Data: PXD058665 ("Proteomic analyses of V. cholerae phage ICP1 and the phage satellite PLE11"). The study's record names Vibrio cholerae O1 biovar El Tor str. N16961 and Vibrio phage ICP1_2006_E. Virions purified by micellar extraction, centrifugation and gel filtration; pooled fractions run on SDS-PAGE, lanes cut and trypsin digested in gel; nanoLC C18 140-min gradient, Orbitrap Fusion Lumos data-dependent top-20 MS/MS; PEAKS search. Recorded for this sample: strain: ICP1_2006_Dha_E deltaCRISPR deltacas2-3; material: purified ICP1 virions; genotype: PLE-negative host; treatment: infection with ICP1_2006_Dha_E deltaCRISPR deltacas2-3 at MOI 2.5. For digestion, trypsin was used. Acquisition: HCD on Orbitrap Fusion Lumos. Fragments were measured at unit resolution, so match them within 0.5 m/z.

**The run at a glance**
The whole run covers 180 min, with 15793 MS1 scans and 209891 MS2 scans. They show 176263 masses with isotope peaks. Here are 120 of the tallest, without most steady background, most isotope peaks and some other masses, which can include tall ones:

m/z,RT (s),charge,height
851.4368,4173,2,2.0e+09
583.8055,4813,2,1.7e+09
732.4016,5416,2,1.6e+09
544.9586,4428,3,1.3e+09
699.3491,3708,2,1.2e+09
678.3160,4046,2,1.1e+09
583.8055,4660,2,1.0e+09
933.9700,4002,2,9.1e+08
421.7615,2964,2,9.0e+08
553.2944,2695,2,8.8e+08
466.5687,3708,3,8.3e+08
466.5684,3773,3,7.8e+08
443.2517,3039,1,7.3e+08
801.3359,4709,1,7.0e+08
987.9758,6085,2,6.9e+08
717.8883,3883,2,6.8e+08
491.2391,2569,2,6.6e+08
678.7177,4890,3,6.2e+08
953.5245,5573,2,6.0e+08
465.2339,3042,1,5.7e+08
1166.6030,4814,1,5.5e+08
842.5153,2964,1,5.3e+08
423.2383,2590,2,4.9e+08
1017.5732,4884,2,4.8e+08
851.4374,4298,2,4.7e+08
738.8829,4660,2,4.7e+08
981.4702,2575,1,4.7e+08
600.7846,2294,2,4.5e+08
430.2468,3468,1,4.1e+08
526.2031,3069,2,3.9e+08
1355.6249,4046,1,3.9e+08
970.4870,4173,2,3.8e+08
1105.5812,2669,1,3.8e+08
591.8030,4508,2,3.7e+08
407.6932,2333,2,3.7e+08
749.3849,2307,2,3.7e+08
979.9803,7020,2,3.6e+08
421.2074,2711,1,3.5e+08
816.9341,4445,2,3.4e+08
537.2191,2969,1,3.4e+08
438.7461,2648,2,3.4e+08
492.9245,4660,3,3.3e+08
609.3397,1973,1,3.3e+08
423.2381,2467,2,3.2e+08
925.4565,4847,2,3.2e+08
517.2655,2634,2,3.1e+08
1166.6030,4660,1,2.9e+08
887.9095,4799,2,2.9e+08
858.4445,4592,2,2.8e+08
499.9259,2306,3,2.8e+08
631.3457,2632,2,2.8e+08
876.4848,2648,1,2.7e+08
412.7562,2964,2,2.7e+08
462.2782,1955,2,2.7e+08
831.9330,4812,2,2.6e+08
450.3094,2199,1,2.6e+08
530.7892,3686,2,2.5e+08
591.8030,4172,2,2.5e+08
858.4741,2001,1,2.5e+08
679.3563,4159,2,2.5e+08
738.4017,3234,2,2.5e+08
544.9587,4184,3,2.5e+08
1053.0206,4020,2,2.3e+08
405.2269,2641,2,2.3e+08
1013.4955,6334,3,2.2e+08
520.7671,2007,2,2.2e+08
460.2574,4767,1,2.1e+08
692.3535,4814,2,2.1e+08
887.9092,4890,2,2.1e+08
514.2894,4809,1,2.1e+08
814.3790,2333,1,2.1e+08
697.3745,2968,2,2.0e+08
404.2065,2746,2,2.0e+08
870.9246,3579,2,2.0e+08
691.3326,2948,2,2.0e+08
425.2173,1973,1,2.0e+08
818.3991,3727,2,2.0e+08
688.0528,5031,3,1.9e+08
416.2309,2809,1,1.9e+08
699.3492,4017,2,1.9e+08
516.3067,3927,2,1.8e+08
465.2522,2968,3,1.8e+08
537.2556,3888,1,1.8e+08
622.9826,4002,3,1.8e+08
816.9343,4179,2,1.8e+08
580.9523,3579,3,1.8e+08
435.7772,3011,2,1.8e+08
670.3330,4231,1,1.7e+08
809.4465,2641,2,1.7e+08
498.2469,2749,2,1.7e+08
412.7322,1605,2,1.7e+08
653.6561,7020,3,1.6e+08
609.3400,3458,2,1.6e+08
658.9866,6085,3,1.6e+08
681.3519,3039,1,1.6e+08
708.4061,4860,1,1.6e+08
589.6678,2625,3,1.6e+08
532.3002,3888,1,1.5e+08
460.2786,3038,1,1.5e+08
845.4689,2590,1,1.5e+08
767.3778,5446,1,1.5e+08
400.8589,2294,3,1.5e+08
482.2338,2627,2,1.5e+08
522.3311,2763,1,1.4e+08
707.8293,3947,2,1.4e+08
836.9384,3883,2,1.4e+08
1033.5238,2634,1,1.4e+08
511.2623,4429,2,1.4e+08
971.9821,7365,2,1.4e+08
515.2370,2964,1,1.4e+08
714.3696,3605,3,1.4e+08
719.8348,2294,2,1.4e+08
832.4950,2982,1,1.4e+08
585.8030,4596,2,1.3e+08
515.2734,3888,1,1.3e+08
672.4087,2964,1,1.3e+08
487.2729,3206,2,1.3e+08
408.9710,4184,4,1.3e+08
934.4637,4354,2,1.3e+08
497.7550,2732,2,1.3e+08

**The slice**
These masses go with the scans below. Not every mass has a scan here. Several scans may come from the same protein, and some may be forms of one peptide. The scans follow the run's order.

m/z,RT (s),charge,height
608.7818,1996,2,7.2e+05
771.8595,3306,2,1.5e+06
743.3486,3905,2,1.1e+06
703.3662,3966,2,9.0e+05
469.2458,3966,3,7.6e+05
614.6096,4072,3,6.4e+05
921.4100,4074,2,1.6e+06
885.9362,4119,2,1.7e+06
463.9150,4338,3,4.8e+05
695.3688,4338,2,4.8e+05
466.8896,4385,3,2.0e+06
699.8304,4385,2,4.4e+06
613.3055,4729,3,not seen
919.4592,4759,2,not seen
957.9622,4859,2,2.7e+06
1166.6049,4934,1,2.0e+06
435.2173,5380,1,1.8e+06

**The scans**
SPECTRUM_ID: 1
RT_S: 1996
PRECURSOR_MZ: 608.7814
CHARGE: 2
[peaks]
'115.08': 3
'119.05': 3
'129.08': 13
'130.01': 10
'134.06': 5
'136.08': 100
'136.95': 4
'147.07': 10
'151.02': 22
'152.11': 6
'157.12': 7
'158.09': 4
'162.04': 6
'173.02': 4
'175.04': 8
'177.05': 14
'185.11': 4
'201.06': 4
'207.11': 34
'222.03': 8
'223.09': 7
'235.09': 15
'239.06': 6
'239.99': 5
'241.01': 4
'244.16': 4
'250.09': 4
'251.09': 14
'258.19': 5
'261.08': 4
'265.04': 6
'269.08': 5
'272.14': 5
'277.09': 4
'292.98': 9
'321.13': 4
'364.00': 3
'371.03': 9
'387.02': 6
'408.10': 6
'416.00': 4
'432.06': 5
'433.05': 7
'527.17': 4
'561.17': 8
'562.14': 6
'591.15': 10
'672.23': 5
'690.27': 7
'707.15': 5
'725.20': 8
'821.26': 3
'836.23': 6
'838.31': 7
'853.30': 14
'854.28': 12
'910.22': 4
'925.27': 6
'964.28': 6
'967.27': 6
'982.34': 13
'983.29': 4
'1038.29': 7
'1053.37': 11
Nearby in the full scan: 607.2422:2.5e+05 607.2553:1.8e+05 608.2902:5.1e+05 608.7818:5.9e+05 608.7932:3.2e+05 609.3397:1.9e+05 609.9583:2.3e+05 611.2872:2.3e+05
Call: EFSQSFEQSK - 0.90
From: Zinc ribbon-containing protein (VC_0957, Q9KTE5, Vibrio cholerae)
Labelled peaks: [(129.08, "y1-18"), (147.07, "y1"), (277.09, "b2"), (364.00, "b3"), (561.17, "b5-18"), (725.20, "y6"), (836.23, "y7-17"), (838.31, "b7-17"), (853.30, "y7"), (1053.37, "b9-17")]

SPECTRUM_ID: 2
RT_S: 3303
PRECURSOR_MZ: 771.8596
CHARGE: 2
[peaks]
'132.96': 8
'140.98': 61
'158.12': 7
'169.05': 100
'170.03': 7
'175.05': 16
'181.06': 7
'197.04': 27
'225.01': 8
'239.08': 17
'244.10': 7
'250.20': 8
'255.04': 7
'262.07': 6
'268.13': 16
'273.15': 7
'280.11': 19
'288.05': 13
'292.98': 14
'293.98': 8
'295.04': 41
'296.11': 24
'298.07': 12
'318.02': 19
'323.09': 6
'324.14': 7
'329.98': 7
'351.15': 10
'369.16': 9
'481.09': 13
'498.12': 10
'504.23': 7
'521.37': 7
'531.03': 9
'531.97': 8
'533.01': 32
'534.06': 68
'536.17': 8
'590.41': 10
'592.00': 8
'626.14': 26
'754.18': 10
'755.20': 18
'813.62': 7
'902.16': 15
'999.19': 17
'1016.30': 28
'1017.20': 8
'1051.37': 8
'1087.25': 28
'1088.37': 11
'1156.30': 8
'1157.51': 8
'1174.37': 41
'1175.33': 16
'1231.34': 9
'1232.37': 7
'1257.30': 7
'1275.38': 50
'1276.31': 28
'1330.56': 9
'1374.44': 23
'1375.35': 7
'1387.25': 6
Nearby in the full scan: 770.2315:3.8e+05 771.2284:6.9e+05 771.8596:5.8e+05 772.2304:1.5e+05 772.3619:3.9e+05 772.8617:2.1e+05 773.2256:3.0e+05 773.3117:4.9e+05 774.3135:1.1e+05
Call: APVTSANFEQYC[Carbamidomethyl]R - 0.99
From: Peptidyl-prolyl cis-trans isomerase (VC_1849, Q9KQZ8, Vibrio cholerae)
Labelled peaks: [(140.98, "a2"), (158.12, "y1-17"), (169.05, "b2"), (175.05, "y1"), (250.20, "b3-18"), (268.13, "b3"), (318.02, "y2-17"), (351.15, "b4-18"), (369.16, "b4"), (481.09, "y3-17"), (498.12, "y3"), (626.14, "y4"), (755.20, "y5"), (902.16, "y6"), (999.19, "y7-17"), (1016.30, "y7"), (1017.20, "y7 iso1"), (1087.25, "y8"), (1088.37, "y8 iso1"), (1156.30, "y9-18"), (1174.37, "y9"), (1175.33, "y9 iso1"), (1257.30, "y10-18"), (1275.38, "y10"), (1276.31, "y10 iso1"), (1374.44, "y11"), (1375.35, "y11 iso1")]

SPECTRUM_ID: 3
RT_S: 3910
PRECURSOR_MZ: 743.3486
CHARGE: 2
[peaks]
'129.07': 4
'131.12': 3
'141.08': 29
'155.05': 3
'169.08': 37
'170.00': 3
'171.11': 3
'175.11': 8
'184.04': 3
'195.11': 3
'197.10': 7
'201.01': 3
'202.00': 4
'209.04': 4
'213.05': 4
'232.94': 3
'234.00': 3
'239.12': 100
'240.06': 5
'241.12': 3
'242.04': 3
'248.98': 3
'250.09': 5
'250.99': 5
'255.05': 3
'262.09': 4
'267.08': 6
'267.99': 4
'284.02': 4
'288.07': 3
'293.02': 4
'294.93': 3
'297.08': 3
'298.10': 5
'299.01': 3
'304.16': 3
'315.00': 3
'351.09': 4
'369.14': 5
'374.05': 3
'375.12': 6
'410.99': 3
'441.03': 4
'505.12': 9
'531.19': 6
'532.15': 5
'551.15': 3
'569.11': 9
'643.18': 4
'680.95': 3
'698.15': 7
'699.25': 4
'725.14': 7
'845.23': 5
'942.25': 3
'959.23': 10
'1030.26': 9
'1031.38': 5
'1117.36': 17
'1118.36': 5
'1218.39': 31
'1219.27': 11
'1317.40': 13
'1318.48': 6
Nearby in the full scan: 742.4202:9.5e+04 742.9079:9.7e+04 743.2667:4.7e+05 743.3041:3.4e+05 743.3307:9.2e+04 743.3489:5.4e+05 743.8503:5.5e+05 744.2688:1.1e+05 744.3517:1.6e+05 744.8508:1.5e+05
Relative to scan 2, the neutral mass is about 57.02 Da lighter. The peaks in common include scan 2's b2, b4 and y1. Shifted by that mass: that scan's y3 to 441.03, y4 to 569.11, y5 to 698.15, y6 to 845.23, y7 to 959.23.
Call: APVTSANFEQYCR - 0.99
From: Peptidyl-prolyl cis-trans isomerase (VC_1849, Q9KQZ8, Vibrio cholerae)
Labelled peaks: [(141.08, "a2"), (169.08, "b2"), (175.11, "y1"), (250.09, "b3-18"), (351.09, "b4-18"), (369.14, "b4"), (441.03, "y3"), (551.15, "y4-18"), (569.11, "y4"), (698.15, "y5"), (699.25, "y5 iso1"), (845.23, "y6"), (942.25, "y7-17"), (959.23, "y7"), (1030.26, "y8"), (1031.38, "y8 iso1"), (1117.36, "y9"), (1118.36, "y9 iso1"), (1218.39, "y10"), (1219.27, "y10 iso1"), (1317.40, "y11"), (1318.48, "y11 iso1")]

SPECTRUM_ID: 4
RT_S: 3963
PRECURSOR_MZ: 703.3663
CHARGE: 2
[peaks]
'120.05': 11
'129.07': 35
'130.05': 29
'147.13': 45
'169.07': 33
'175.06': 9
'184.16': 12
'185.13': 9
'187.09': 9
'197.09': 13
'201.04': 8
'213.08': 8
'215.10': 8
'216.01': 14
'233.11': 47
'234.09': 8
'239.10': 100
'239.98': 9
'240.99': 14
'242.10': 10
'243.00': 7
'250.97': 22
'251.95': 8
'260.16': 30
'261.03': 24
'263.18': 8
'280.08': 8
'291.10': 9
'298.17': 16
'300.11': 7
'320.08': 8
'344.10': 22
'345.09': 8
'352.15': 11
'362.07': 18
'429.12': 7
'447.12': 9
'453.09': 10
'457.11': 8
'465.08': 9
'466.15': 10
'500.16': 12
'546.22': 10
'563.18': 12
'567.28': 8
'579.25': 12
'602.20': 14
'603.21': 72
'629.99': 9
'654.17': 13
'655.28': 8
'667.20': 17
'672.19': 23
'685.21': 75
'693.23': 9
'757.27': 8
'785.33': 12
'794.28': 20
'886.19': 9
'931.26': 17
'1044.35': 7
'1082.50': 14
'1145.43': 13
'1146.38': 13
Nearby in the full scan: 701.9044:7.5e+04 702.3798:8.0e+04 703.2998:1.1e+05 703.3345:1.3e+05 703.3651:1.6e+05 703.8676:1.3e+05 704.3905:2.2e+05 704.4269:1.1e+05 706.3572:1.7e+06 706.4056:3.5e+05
Call: M[Oxidation]ITLHTNFGDIK - 0.99
From: Peptidyl-prolyl cis-trans isomerase (VC_1849, Q9KQZ8, Vibrio cholerae)
Labelled peaks: [(120.05, "immonium F"), (129.07, "y1-18"), (147.13, "y1"), (233.11, "a2"), (260.16, "y2"), (344.10, "b3-18"), (362.07, "b3"), (447.12, "a4"), (457.11, "b4-18"), (466.15, "y8^2+"), (579.25, "y5"), (629.99, "y11^2+"), (693.23, "y6"), (794.28, "y7"), (931.26, "y8"), (1044.35, "y9"), (1145.43, "y10")]

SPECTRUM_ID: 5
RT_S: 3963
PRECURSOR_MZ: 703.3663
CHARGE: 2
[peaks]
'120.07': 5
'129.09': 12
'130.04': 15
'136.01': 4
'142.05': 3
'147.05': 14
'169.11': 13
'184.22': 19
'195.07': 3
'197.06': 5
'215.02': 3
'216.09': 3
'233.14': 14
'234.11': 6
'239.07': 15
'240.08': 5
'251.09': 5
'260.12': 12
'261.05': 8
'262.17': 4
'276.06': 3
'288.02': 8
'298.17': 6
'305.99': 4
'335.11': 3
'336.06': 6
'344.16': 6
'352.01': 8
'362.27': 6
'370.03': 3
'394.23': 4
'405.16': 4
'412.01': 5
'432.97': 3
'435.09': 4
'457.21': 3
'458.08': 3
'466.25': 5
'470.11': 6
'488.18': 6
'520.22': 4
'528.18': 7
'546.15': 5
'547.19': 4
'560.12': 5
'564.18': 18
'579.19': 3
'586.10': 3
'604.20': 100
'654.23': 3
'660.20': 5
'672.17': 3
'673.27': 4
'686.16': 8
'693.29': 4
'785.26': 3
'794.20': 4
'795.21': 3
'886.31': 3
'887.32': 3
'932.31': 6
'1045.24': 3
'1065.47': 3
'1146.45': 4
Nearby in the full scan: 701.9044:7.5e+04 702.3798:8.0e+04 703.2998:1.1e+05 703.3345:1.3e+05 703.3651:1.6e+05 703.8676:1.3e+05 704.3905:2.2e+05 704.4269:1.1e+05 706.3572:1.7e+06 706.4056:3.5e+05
The same precursor as scan 4 and at about the same time. Shared peaks include that scan's b3, y1, y2, y5, y6 and y7.
Call: M[Oxidation]ITLHTNFGDIK - 0.99
From: Peptidyl-prolyl cis-trans isomerase (VC_1849, Q9KQZ8, Vibrio cholerae)
Labelled peaks: [(129.09, "y1-18"), (130.04, "y1-17"), (147.05, "y1"), (233.14, "a2"), (260.12, "y2"), (344.16, "b3-18"), (362.27, "b3"), (457.21, "b4-18"), (564.18, "y10-18^2+"), (579.19, "y5"), (693.29, "y6"), (794.20, "y7"), (1146.45, "b10")]

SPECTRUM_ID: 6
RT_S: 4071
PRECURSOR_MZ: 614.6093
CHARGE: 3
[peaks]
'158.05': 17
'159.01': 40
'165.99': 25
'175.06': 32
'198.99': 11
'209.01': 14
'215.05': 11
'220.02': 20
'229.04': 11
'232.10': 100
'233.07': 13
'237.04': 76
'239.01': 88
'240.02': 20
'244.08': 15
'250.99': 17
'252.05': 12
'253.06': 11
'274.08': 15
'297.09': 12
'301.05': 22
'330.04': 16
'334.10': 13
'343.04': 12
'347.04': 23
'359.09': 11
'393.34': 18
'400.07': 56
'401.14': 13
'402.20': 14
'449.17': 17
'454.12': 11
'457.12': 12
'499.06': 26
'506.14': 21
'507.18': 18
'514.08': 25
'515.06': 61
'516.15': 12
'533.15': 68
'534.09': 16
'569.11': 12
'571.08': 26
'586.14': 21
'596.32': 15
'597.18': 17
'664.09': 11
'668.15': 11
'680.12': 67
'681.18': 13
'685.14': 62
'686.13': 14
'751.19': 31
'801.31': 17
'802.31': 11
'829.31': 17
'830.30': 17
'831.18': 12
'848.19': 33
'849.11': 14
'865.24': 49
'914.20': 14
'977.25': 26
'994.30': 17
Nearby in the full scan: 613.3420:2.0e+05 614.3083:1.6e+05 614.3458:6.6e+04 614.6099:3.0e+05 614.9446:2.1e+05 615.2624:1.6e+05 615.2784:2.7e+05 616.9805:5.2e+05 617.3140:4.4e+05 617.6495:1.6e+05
Call: VHYGNNYENAFWDGR - 0.99
From: Hemagglutinin/proteinase (hap, P24153, Vibrio cholerae)
Labelled peaks: [(159.01, "immonium W"), (175.06, "y1"), (209.01, "a2"), (229.04, "b4^2+"), (232.10, "y2"), (237.04, "b2"), (330.04, "y3-17"), (343.04, "b6^2+"), (347.04, "y3"), (400.07, "b3"), (401.14, "b3 iso1"), (457.12, "b4"), (515.06, "y4-18"), (516.15, "y4-18 iso1"), (533.15, "y4"), (534.09, "y4 iso1"), (571.08, "b5"), (668.15, "b6-17"), (680.12, "y5"), (681.18, "y5 iso1"), (685.14, "b6"), (686.13, "b6 iso1"), (751.19, "y6"), (848.19, "b7"), (849.11, "b7 iso1"), (865.24, "y7"), (977.25, "b8"), (994.30, "y8")]

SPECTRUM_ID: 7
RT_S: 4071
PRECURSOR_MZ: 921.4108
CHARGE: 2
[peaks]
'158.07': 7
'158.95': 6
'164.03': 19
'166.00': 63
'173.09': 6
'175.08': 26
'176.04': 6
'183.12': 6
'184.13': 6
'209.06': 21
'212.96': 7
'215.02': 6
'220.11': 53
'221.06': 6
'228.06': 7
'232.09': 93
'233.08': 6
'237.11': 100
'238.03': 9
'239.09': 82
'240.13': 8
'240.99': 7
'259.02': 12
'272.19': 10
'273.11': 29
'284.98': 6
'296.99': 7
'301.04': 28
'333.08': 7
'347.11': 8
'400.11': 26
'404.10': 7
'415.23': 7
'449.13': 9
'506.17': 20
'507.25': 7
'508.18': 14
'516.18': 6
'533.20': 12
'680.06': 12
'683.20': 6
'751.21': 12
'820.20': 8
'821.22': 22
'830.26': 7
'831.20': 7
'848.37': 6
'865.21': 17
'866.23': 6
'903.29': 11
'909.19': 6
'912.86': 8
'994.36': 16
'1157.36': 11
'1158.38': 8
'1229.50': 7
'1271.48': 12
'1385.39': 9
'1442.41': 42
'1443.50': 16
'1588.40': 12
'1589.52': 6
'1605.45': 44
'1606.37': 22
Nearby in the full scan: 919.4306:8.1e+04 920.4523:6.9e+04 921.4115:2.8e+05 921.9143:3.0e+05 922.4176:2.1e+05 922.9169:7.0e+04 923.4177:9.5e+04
Same neutral mass as scan 6, in a different charge state and at about the same time. Recurring here: that scan's y1, y2, y3, y4, y5, y6, y7 and y8.
Call: VHYGNNYENAFWDGR - 0.99
From: Hemagglutinin/proteinase (hap, P24153, Vibrio cholerae)
Labelled peaks: [(158.07, "y1-17"), (175.08, "y1"), (209.06, "a2"), (215.02, "y2-17"), (232.09, "y2"), (237.11, "b2"), (347.11, "y3"), (400.11, "b3"), (516.18, "y4-17"), (533.20, "y4"), (680.06, "y5"), (751.21, "y6"), (820.20, "a7"), (830.26, "b7-18"), (865.21, "y7"), (866.23, "y7 iso1"), (994.36, "y8"), (1157.36, "y9"), (1158.38, "y9 iso1"), (1271.48, "y10"), (1385.39, "y11"), (1442.41, "y12"), (1443.50, "y12 iso1"), (1605.45, "y13"), (1606.37, "y13 iso1")]

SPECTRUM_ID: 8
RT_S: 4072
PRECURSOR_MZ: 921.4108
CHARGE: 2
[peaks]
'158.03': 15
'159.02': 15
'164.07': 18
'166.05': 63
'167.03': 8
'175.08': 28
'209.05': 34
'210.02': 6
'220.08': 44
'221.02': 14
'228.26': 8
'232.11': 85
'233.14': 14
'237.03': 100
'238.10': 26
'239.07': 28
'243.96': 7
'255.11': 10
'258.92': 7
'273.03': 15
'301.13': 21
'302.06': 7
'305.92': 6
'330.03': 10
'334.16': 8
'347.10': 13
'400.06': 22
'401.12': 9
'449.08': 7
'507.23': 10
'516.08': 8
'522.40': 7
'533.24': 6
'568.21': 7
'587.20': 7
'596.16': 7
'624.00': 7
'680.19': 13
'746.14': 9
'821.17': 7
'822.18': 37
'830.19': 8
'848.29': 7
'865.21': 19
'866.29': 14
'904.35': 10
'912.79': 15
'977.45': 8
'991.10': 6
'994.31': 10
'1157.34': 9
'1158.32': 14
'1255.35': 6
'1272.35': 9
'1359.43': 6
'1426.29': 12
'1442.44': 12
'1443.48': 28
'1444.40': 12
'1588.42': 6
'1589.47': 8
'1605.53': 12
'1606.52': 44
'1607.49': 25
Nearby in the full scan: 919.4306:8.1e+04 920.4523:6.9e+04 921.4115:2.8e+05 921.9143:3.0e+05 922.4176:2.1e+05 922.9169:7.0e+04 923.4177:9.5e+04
The same precursor as scan 7 and at about the same time. Shared peaks include scan 7's y3, y4, y5, y7, y8, y9, y12 and y13.
Call: VHYGNNYENAFWDGR - 0.99
From: Hemagglutinin/proteinase (hap, P24153, Vibrio cholerae)
Labelled peaks: [(158.03, "y1-17"), (159.02, "immonium W"), (175.08, "y1"), (209.05, "a2"), (232.11, "y2"), (237.03, "b2"), (330.03, "y3-17"), (347.10, "y3"), (400.06, "b3"), (516.08, "y4-17"), (533.24, "y4"), (680.19, "y5"), (830.19, "b7-18"), (865.21, "y7"), (977.45, "b8"), (994.31, "y8"), (1157.34, "y9"), (1442.44, "y12"), (1588.42, "y13-17"), (1605.53, "y13")]

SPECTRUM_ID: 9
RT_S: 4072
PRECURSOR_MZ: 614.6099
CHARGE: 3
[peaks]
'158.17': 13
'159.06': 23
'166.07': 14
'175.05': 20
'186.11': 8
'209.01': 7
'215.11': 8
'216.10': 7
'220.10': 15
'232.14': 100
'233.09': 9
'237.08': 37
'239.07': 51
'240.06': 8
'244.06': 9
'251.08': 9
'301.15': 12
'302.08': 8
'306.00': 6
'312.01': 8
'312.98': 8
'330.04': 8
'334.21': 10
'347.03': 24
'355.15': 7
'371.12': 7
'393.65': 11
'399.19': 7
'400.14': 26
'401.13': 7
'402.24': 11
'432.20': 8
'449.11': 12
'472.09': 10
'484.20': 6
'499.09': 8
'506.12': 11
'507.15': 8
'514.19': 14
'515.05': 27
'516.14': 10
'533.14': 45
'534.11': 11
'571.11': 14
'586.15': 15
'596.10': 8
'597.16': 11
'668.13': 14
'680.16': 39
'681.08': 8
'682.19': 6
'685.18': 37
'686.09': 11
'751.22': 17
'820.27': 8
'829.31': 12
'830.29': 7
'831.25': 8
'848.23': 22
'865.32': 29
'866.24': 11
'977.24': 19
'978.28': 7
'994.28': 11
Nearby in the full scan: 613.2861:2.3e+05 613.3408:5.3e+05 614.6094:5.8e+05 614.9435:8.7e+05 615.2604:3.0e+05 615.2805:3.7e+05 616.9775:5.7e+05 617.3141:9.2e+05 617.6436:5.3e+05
Same neutral mass as scan 7, at another charge and at about the same time. Shared peaks include scan 7's y1, y2, y3, y4, y5, y6, y7 and y8.
Call: VHYGNNYENAFWDGR - 0.99
From: Hemagglutinin/proteinase (hap, P24153, Vibrio cholerae)
Labelled peaks: [(159.06, "immonium W"), (175.05, "y1"), (209.01, "a2"), (232.14, "y2"), (237.08, "b2"), (330.04, "y3-17"), (347.03, "y3"), (400.14, "b3"), (401.13, "b3 iso1"), (533.14, "y4"), (534.11, "y4 iso1"), (571.11, "b5"), (668.13, "b6-17"), (680.16, "y5"), (681.08, "y5 iso1"), (685.18, "b6"), (686.09, "b6 iso1"), (751.22, "y6"), (831.25, "b7-17"), (848.23, "b7"), (865.32, "y7"), (866.24, "y7 iso1"), (977.24, "b8"), (978.28, "b8 iso1"), (994.28, "y8")]

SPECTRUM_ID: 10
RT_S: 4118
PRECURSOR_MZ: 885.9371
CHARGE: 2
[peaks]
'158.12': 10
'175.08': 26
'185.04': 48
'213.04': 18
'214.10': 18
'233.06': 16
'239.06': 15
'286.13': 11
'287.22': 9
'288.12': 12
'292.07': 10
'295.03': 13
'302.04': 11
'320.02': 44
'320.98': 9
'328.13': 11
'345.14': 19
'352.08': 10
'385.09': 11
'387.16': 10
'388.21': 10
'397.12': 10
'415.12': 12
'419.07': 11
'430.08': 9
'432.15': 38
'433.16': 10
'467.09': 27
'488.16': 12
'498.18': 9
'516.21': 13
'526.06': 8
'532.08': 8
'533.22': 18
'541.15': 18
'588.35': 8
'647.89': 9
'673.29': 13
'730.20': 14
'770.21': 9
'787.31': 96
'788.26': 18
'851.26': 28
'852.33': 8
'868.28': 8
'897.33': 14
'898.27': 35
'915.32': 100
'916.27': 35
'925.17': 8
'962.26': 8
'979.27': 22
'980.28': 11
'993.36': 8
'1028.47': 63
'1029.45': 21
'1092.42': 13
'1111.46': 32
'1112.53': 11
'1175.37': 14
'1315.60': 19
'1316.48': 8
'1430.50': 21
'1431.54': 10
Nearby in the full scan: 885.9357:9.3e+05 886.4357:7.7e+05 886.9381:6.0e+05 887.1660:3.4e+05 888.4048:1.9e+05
Call: VIDGFM[Oxidation]IQGGGM[Oxidation]TSGLR - 0.99
From: Peptidyl-prolyl cis-trans isomerase (VC_1849, Q9KQZ8, Vibrio cholerae)
Labelled peaks: [(175.08, "y1"), (185.04, "a2"), (213.04, "b2"), (288.12, "y2"), (328.13, "b3"), (345.14, "y3"), (385.09, "b4"), (415.12, "y4-17"), (432.15, "y4"), (433.16, "y4 iso1"), (516.21, "y5-17"), (532.08, "b5"), (533.22, "y5"), (851.26, "y9"), (852.33, "y9 iso1"), (962.26, "y10-17"), (979.27, "y10"), (980.28, "y10 iso1"), (1092.42, "y11")]

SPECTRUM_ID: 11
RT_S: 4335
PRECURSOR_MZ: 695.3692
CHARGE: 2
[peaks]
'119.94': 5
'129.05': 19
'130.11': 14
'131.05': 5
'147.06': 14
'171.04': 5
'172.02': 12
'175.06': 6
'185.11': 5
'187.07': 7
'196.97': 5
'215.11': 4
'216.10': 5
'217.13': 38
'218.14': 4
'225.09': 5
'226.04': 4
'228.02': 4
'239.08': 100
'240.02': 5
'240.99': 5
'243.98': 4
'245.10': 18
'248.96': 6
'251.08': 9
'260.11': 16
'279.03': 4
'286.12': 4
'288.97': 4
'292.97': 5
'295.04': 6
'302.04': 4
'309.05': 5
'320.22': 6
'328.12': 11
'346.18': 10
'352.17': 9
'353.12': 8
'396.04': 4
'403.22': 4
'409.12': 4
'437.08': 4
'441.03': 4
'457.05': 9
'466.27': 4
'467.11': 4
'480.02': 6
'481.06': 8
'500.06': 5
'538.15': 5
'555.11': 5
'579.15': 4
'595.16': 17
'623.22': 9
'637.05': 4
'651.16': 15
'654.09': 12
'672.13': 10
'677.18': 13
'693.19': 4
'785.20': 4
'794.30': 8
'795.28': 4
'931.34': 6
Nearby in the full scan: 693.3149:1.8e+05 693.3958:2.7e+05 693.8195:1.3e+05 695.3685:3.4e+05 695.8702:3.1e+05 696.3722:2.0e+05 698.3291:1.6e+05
Against scan 4, the neutral mass is about 15.99 Da lighter. Recurring here: that scan's y1, y2, y8 and y8^2+. Moved by the same mass: that scan's b3 to 346.18.
Call: MITLHTNFGDIK - 0.99
From: Peptidyl-prolyl cis-trans isomerase (VC_1849, Q9KQZ8, Vibrio cholerae)
Labelled peaks: [(119.94, "immonium F"), (129.05, "y1-18"), (147.06, "y1"), (217.13, "a2"), (245.10, "b2"), (260.11, "y2"), (328.12, "b3-18"), (346.18, "b3"), (466.27, "y8^2+"), (794.30, "y7 or b7-17"), (931.34, "y8")]

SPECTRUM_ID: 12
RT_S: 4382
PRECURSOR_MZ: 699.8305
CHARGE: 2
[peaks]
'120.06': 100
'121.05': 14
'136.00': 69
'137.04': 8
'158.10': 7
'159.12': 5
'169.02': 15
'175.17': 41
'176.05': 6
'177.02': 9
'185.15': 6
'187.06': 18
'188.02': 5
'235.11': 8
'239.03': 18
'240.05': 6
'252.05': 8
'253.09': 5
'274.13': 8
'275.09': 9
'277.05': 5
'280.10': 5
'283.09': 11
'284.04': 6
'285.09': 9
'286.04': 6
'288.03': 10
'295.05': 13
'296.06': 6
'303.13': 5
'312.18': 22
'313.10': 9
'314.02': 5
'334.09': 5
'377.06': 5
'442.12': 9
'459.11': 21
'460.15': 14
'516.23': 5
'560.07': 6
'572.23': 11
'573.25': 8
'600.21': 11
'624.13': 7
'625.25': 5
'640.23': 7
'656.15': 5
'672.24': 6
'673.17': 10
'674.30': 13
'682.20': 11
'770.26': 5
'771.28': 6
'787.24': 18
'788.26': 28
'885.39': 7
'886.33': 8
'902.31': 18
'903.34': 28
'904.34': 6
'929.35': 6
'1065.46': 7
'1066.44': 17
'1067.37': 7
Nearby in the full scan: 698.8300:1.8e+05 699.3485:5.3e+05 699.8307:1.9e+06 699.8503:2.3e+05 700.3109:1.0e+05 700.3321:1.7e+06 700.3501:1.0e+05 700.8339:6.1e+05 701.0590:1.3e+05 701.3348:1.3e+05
Call: EGFYDNTLFHR - 0.99
From: Peptidyl-prolyl cis-trans isomerase (VC_1849, Q9KQZ8, Vibrio cholerae)
Labelled peaks: [(120.06, "immonium F"), (136.00, "immonium Y"), (158.10, "y1-17"), (169.02, "b2-18"), (175.17, "y1"), (187.06, "b2"), (295.05, "y2-17"), (312.18, "y2"), (334.09, "b3"), (442.12, "y3-17"), (459.11, "y3"), (572.23, "y4"), (656.15, "y5-17"), (673.17, "y5"), (770.26, "y6-17"), (787.24, "y6"), (885.39, "y7-17"), (902.31, "y7"), (1065.46, "y8")]

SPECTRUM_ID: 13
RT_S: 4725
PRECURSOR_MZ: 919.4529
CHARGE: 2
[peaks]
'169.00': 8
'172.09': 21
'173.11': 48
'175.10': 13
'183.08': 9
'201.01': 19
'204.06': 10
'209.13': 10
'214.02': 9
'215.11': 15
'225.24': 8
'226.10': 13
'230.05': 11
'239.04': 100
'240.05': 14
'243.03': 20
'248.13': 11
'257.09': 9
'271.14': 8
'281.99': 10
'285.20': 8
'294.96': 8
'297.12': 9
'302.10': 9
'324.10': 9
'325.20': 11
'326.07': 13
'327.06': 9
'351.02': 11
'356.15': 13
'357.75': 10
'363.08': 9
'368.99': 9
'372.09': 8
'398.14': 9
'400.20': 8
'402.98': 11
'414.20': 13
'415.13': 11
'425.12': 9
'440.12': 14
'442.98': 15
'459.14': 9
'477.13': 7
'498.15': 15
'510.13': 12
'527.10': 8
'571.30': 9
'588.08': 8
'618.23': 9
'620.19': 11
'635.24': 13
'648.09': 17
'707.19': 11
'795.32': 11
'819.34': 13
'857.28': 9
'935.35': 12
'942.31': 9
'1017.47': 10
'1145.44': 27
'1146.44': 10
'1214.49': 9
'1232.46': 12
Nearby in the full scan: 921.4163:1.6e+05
Call: TVNGAYSPLNDAHFFGK - 0.99
From: Hemagglutinin/proteinase (hap, P24153, Vibrio cholerae)
Labelled peaks: [(173.11, "a2"), (183.08, "b2-18"), (201.01, "b2"), (204.06, "y2"), (297.12, "b3-18"), (351.02, "y3"), (372.09, "b4"), (425.12, "b5-18"), (442.98, "b5"), (498.15, "y4"), (588.08, "b6-18"), (618.23, "y5-17"), (635.24, "y5"), (819.34, "y15^2+"), (935.35, "y8"), (1017.47, "b10"), (1145.44, "y10"), (1146.44, "y10 iso1"), (1214.49, "y11-18"), (1232.46, "y11")]

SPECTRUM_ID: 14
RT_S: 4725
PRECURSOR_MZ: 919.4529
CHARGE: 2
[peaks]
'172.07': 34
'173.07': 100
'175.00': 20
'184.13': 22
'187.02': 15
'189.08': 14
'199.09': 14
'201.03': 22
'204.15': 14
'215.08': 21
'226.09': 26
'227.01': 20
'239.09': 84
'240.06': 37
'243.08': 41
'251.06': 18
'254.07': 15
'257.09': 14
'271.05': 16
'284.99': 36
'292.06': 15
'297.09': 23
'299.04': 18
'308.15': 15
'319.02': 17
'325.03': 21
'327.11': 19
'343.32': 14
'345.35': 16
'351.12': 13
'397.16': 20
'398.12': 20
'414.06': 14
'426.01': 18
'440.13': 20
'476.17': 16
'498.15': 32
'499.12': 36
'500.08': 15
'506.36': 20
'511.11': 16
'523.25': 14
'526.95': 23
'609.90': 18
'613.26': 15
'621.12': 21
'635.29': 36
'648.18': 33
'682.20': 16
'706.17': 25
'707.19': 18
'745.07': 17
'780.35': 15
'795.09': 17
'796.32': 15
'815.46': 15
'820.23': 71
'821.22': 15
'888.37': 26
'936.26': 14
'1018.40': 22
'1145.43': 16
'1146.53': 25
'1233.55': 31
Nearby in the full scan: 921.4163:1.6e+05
Same precursor as scan 13 and at about the same time. The peaks in common include scan 13's b2, y2, y3, y4, y5 and y10.
Call: TVNGAYSPLNDAHFFGK - 0.99
From: Hemagglutinin/proteinase (hap, P24153, Vibrio cholerae)
Labelled peaks: [(173.07, "a2"), (187.02, "y2-17"), (201.03, "b2"), (204.15, "y2"), (297.09, "b3-18"), (351.12, "y3"), (426.01, "b5-17"), (498.15, "y4"), (635.29, "y5"), (706.17, "y6"), (1145.43, "y10")]

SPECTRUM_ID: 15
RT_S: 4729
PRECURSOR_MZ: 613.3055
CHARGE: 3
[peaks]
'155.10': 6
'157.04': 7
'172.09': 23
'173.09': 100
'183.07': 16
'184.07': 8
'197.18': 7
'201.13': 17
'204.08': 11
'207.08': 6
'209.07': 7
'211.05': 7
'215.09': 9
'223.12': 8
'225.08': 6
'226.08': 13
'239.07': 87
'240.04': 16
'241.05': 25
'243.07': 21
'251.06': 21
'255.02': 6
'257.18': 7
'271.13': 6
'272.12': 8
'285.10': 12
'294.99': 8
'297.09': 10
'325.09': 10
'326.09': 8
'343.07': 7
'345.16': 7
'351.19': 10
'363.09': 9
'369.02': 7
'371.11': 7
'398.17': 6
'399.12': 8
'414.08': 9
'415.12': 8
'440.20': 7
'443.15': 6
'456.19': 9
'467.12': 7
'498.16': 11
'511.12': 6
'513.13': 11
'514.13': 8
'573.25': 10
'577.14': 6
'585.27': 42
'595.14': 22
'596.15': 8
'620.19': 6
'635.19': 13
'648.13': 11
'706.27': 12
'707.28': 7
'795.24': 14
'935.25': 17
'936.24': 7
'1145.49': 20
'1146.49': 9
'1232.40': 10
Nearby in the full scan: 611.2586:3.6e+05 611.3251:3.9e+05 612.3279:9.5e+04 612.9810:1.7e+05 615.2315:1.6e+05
Same neutral mass as scan 13, at another charge and at about the same time. Shared peaks include that scan's b5, y2, y3, y4, y5, y8, y10 and y11.
Call: TVNGAYSPLNDAHFFGK - 0.99
From: Hemagglutinin/proteinase (hap, P24153, Vibrio cholerae)
Labelled peaks: [(173.09, "a2"), (183.07, "b2-18"), (201.13, "b2"), (204.08, "y2"), (297.09, "b3-18"), (351.19, "y3"), (443.15, "b5"), (498.16, "y4"), (573.25, "y10^2+"), (635.19, "y5"), (706.27, "y6"), (707.28, "y6 iso1"), (935.25, "y8"), (936.24, "y8 iso1"), (1145.49, "y10"), (1146.49, "y10 iso1"), (1232.40, "y11")]

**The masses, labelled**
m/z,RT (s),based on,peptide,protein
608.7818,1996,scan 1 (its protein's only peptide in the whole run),EFSQSFEQSK,Zinc ribbon-containing protein (Q9KTE5) (rests on one peptide)
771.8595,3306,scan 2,APVTSANFEQYC[Carbamidomethyl]R,Peptidyl-prolyl cis-trans isomerase (Q9KQZ8)
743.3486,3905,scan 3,APVTSANFEQYCR,Peptidyl-prolyl cis-trans isomerase (Q9KQZ8)
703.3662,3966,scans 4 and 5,M[Oxidation]ITLHTNFGDIK,Peptidyl-prolyl cis-trans isomerase (Q9KQZ8)
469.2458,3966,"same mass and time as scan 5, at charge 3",M[Oxidation]ITLHTNFGDIK,Peptidyl-prolyl cis-trans isomerase (Q9KQZ8)
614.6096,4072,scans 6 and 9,VHYGNNYENAFWDGR,hap
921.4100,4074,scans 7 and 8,VHYGNNYENAFWDGR,hap
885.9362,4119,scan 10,VIDGFM[Oxidation]IQGGGM[Oxidation]TSGLR,Peptidyl-prolyl cis-trans isomerase (Q9KQZ8)
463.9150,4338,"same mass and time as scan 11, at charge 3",MITLHTNFGDIK,Peptidyl-prolyl cis-trans isomerase (Q9KQZ8)
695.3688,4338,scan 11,MITLHTNFGDIK,Peptidyl-prolyl cis-trans isomerase (Q9KQZ8)
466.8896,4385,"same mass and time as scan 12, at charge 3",EGFYDNTLFHR,Peptidyl-prolyl cis-trans isomerase (Q9KQZ8)
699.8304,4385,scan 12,EGFYDNTLFHR,Peptidyl-prolyl cis-trans isomerase (Q9KQZ8)
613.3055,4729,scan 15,TVNGAYSPLNDAHFFGK,hap
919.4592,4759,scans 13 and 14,TVNGAYSPLNDAHFFGK,hap
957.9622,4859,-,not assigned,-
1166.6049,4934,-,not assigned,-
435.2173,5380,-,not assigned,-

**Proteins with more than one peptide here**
- Scans 2, 3, 4, 5, 10, 11 and 12: 4 peptides of Peptidyl-prolyl cis-trans isomerase (VC_1849, Q9KQZ8, Vibrio cholerae). These scans cover residues 1-12 and 20-60 of its 164 residues.
- Scans 6, 7, 8, 9, 13, 14 and 15: 2 peptides of Hemagglutinin/proteinase (hap, P24153, Vibrio cholerae). These scans cover residues 268-284 and 307-321 of its 609 residues.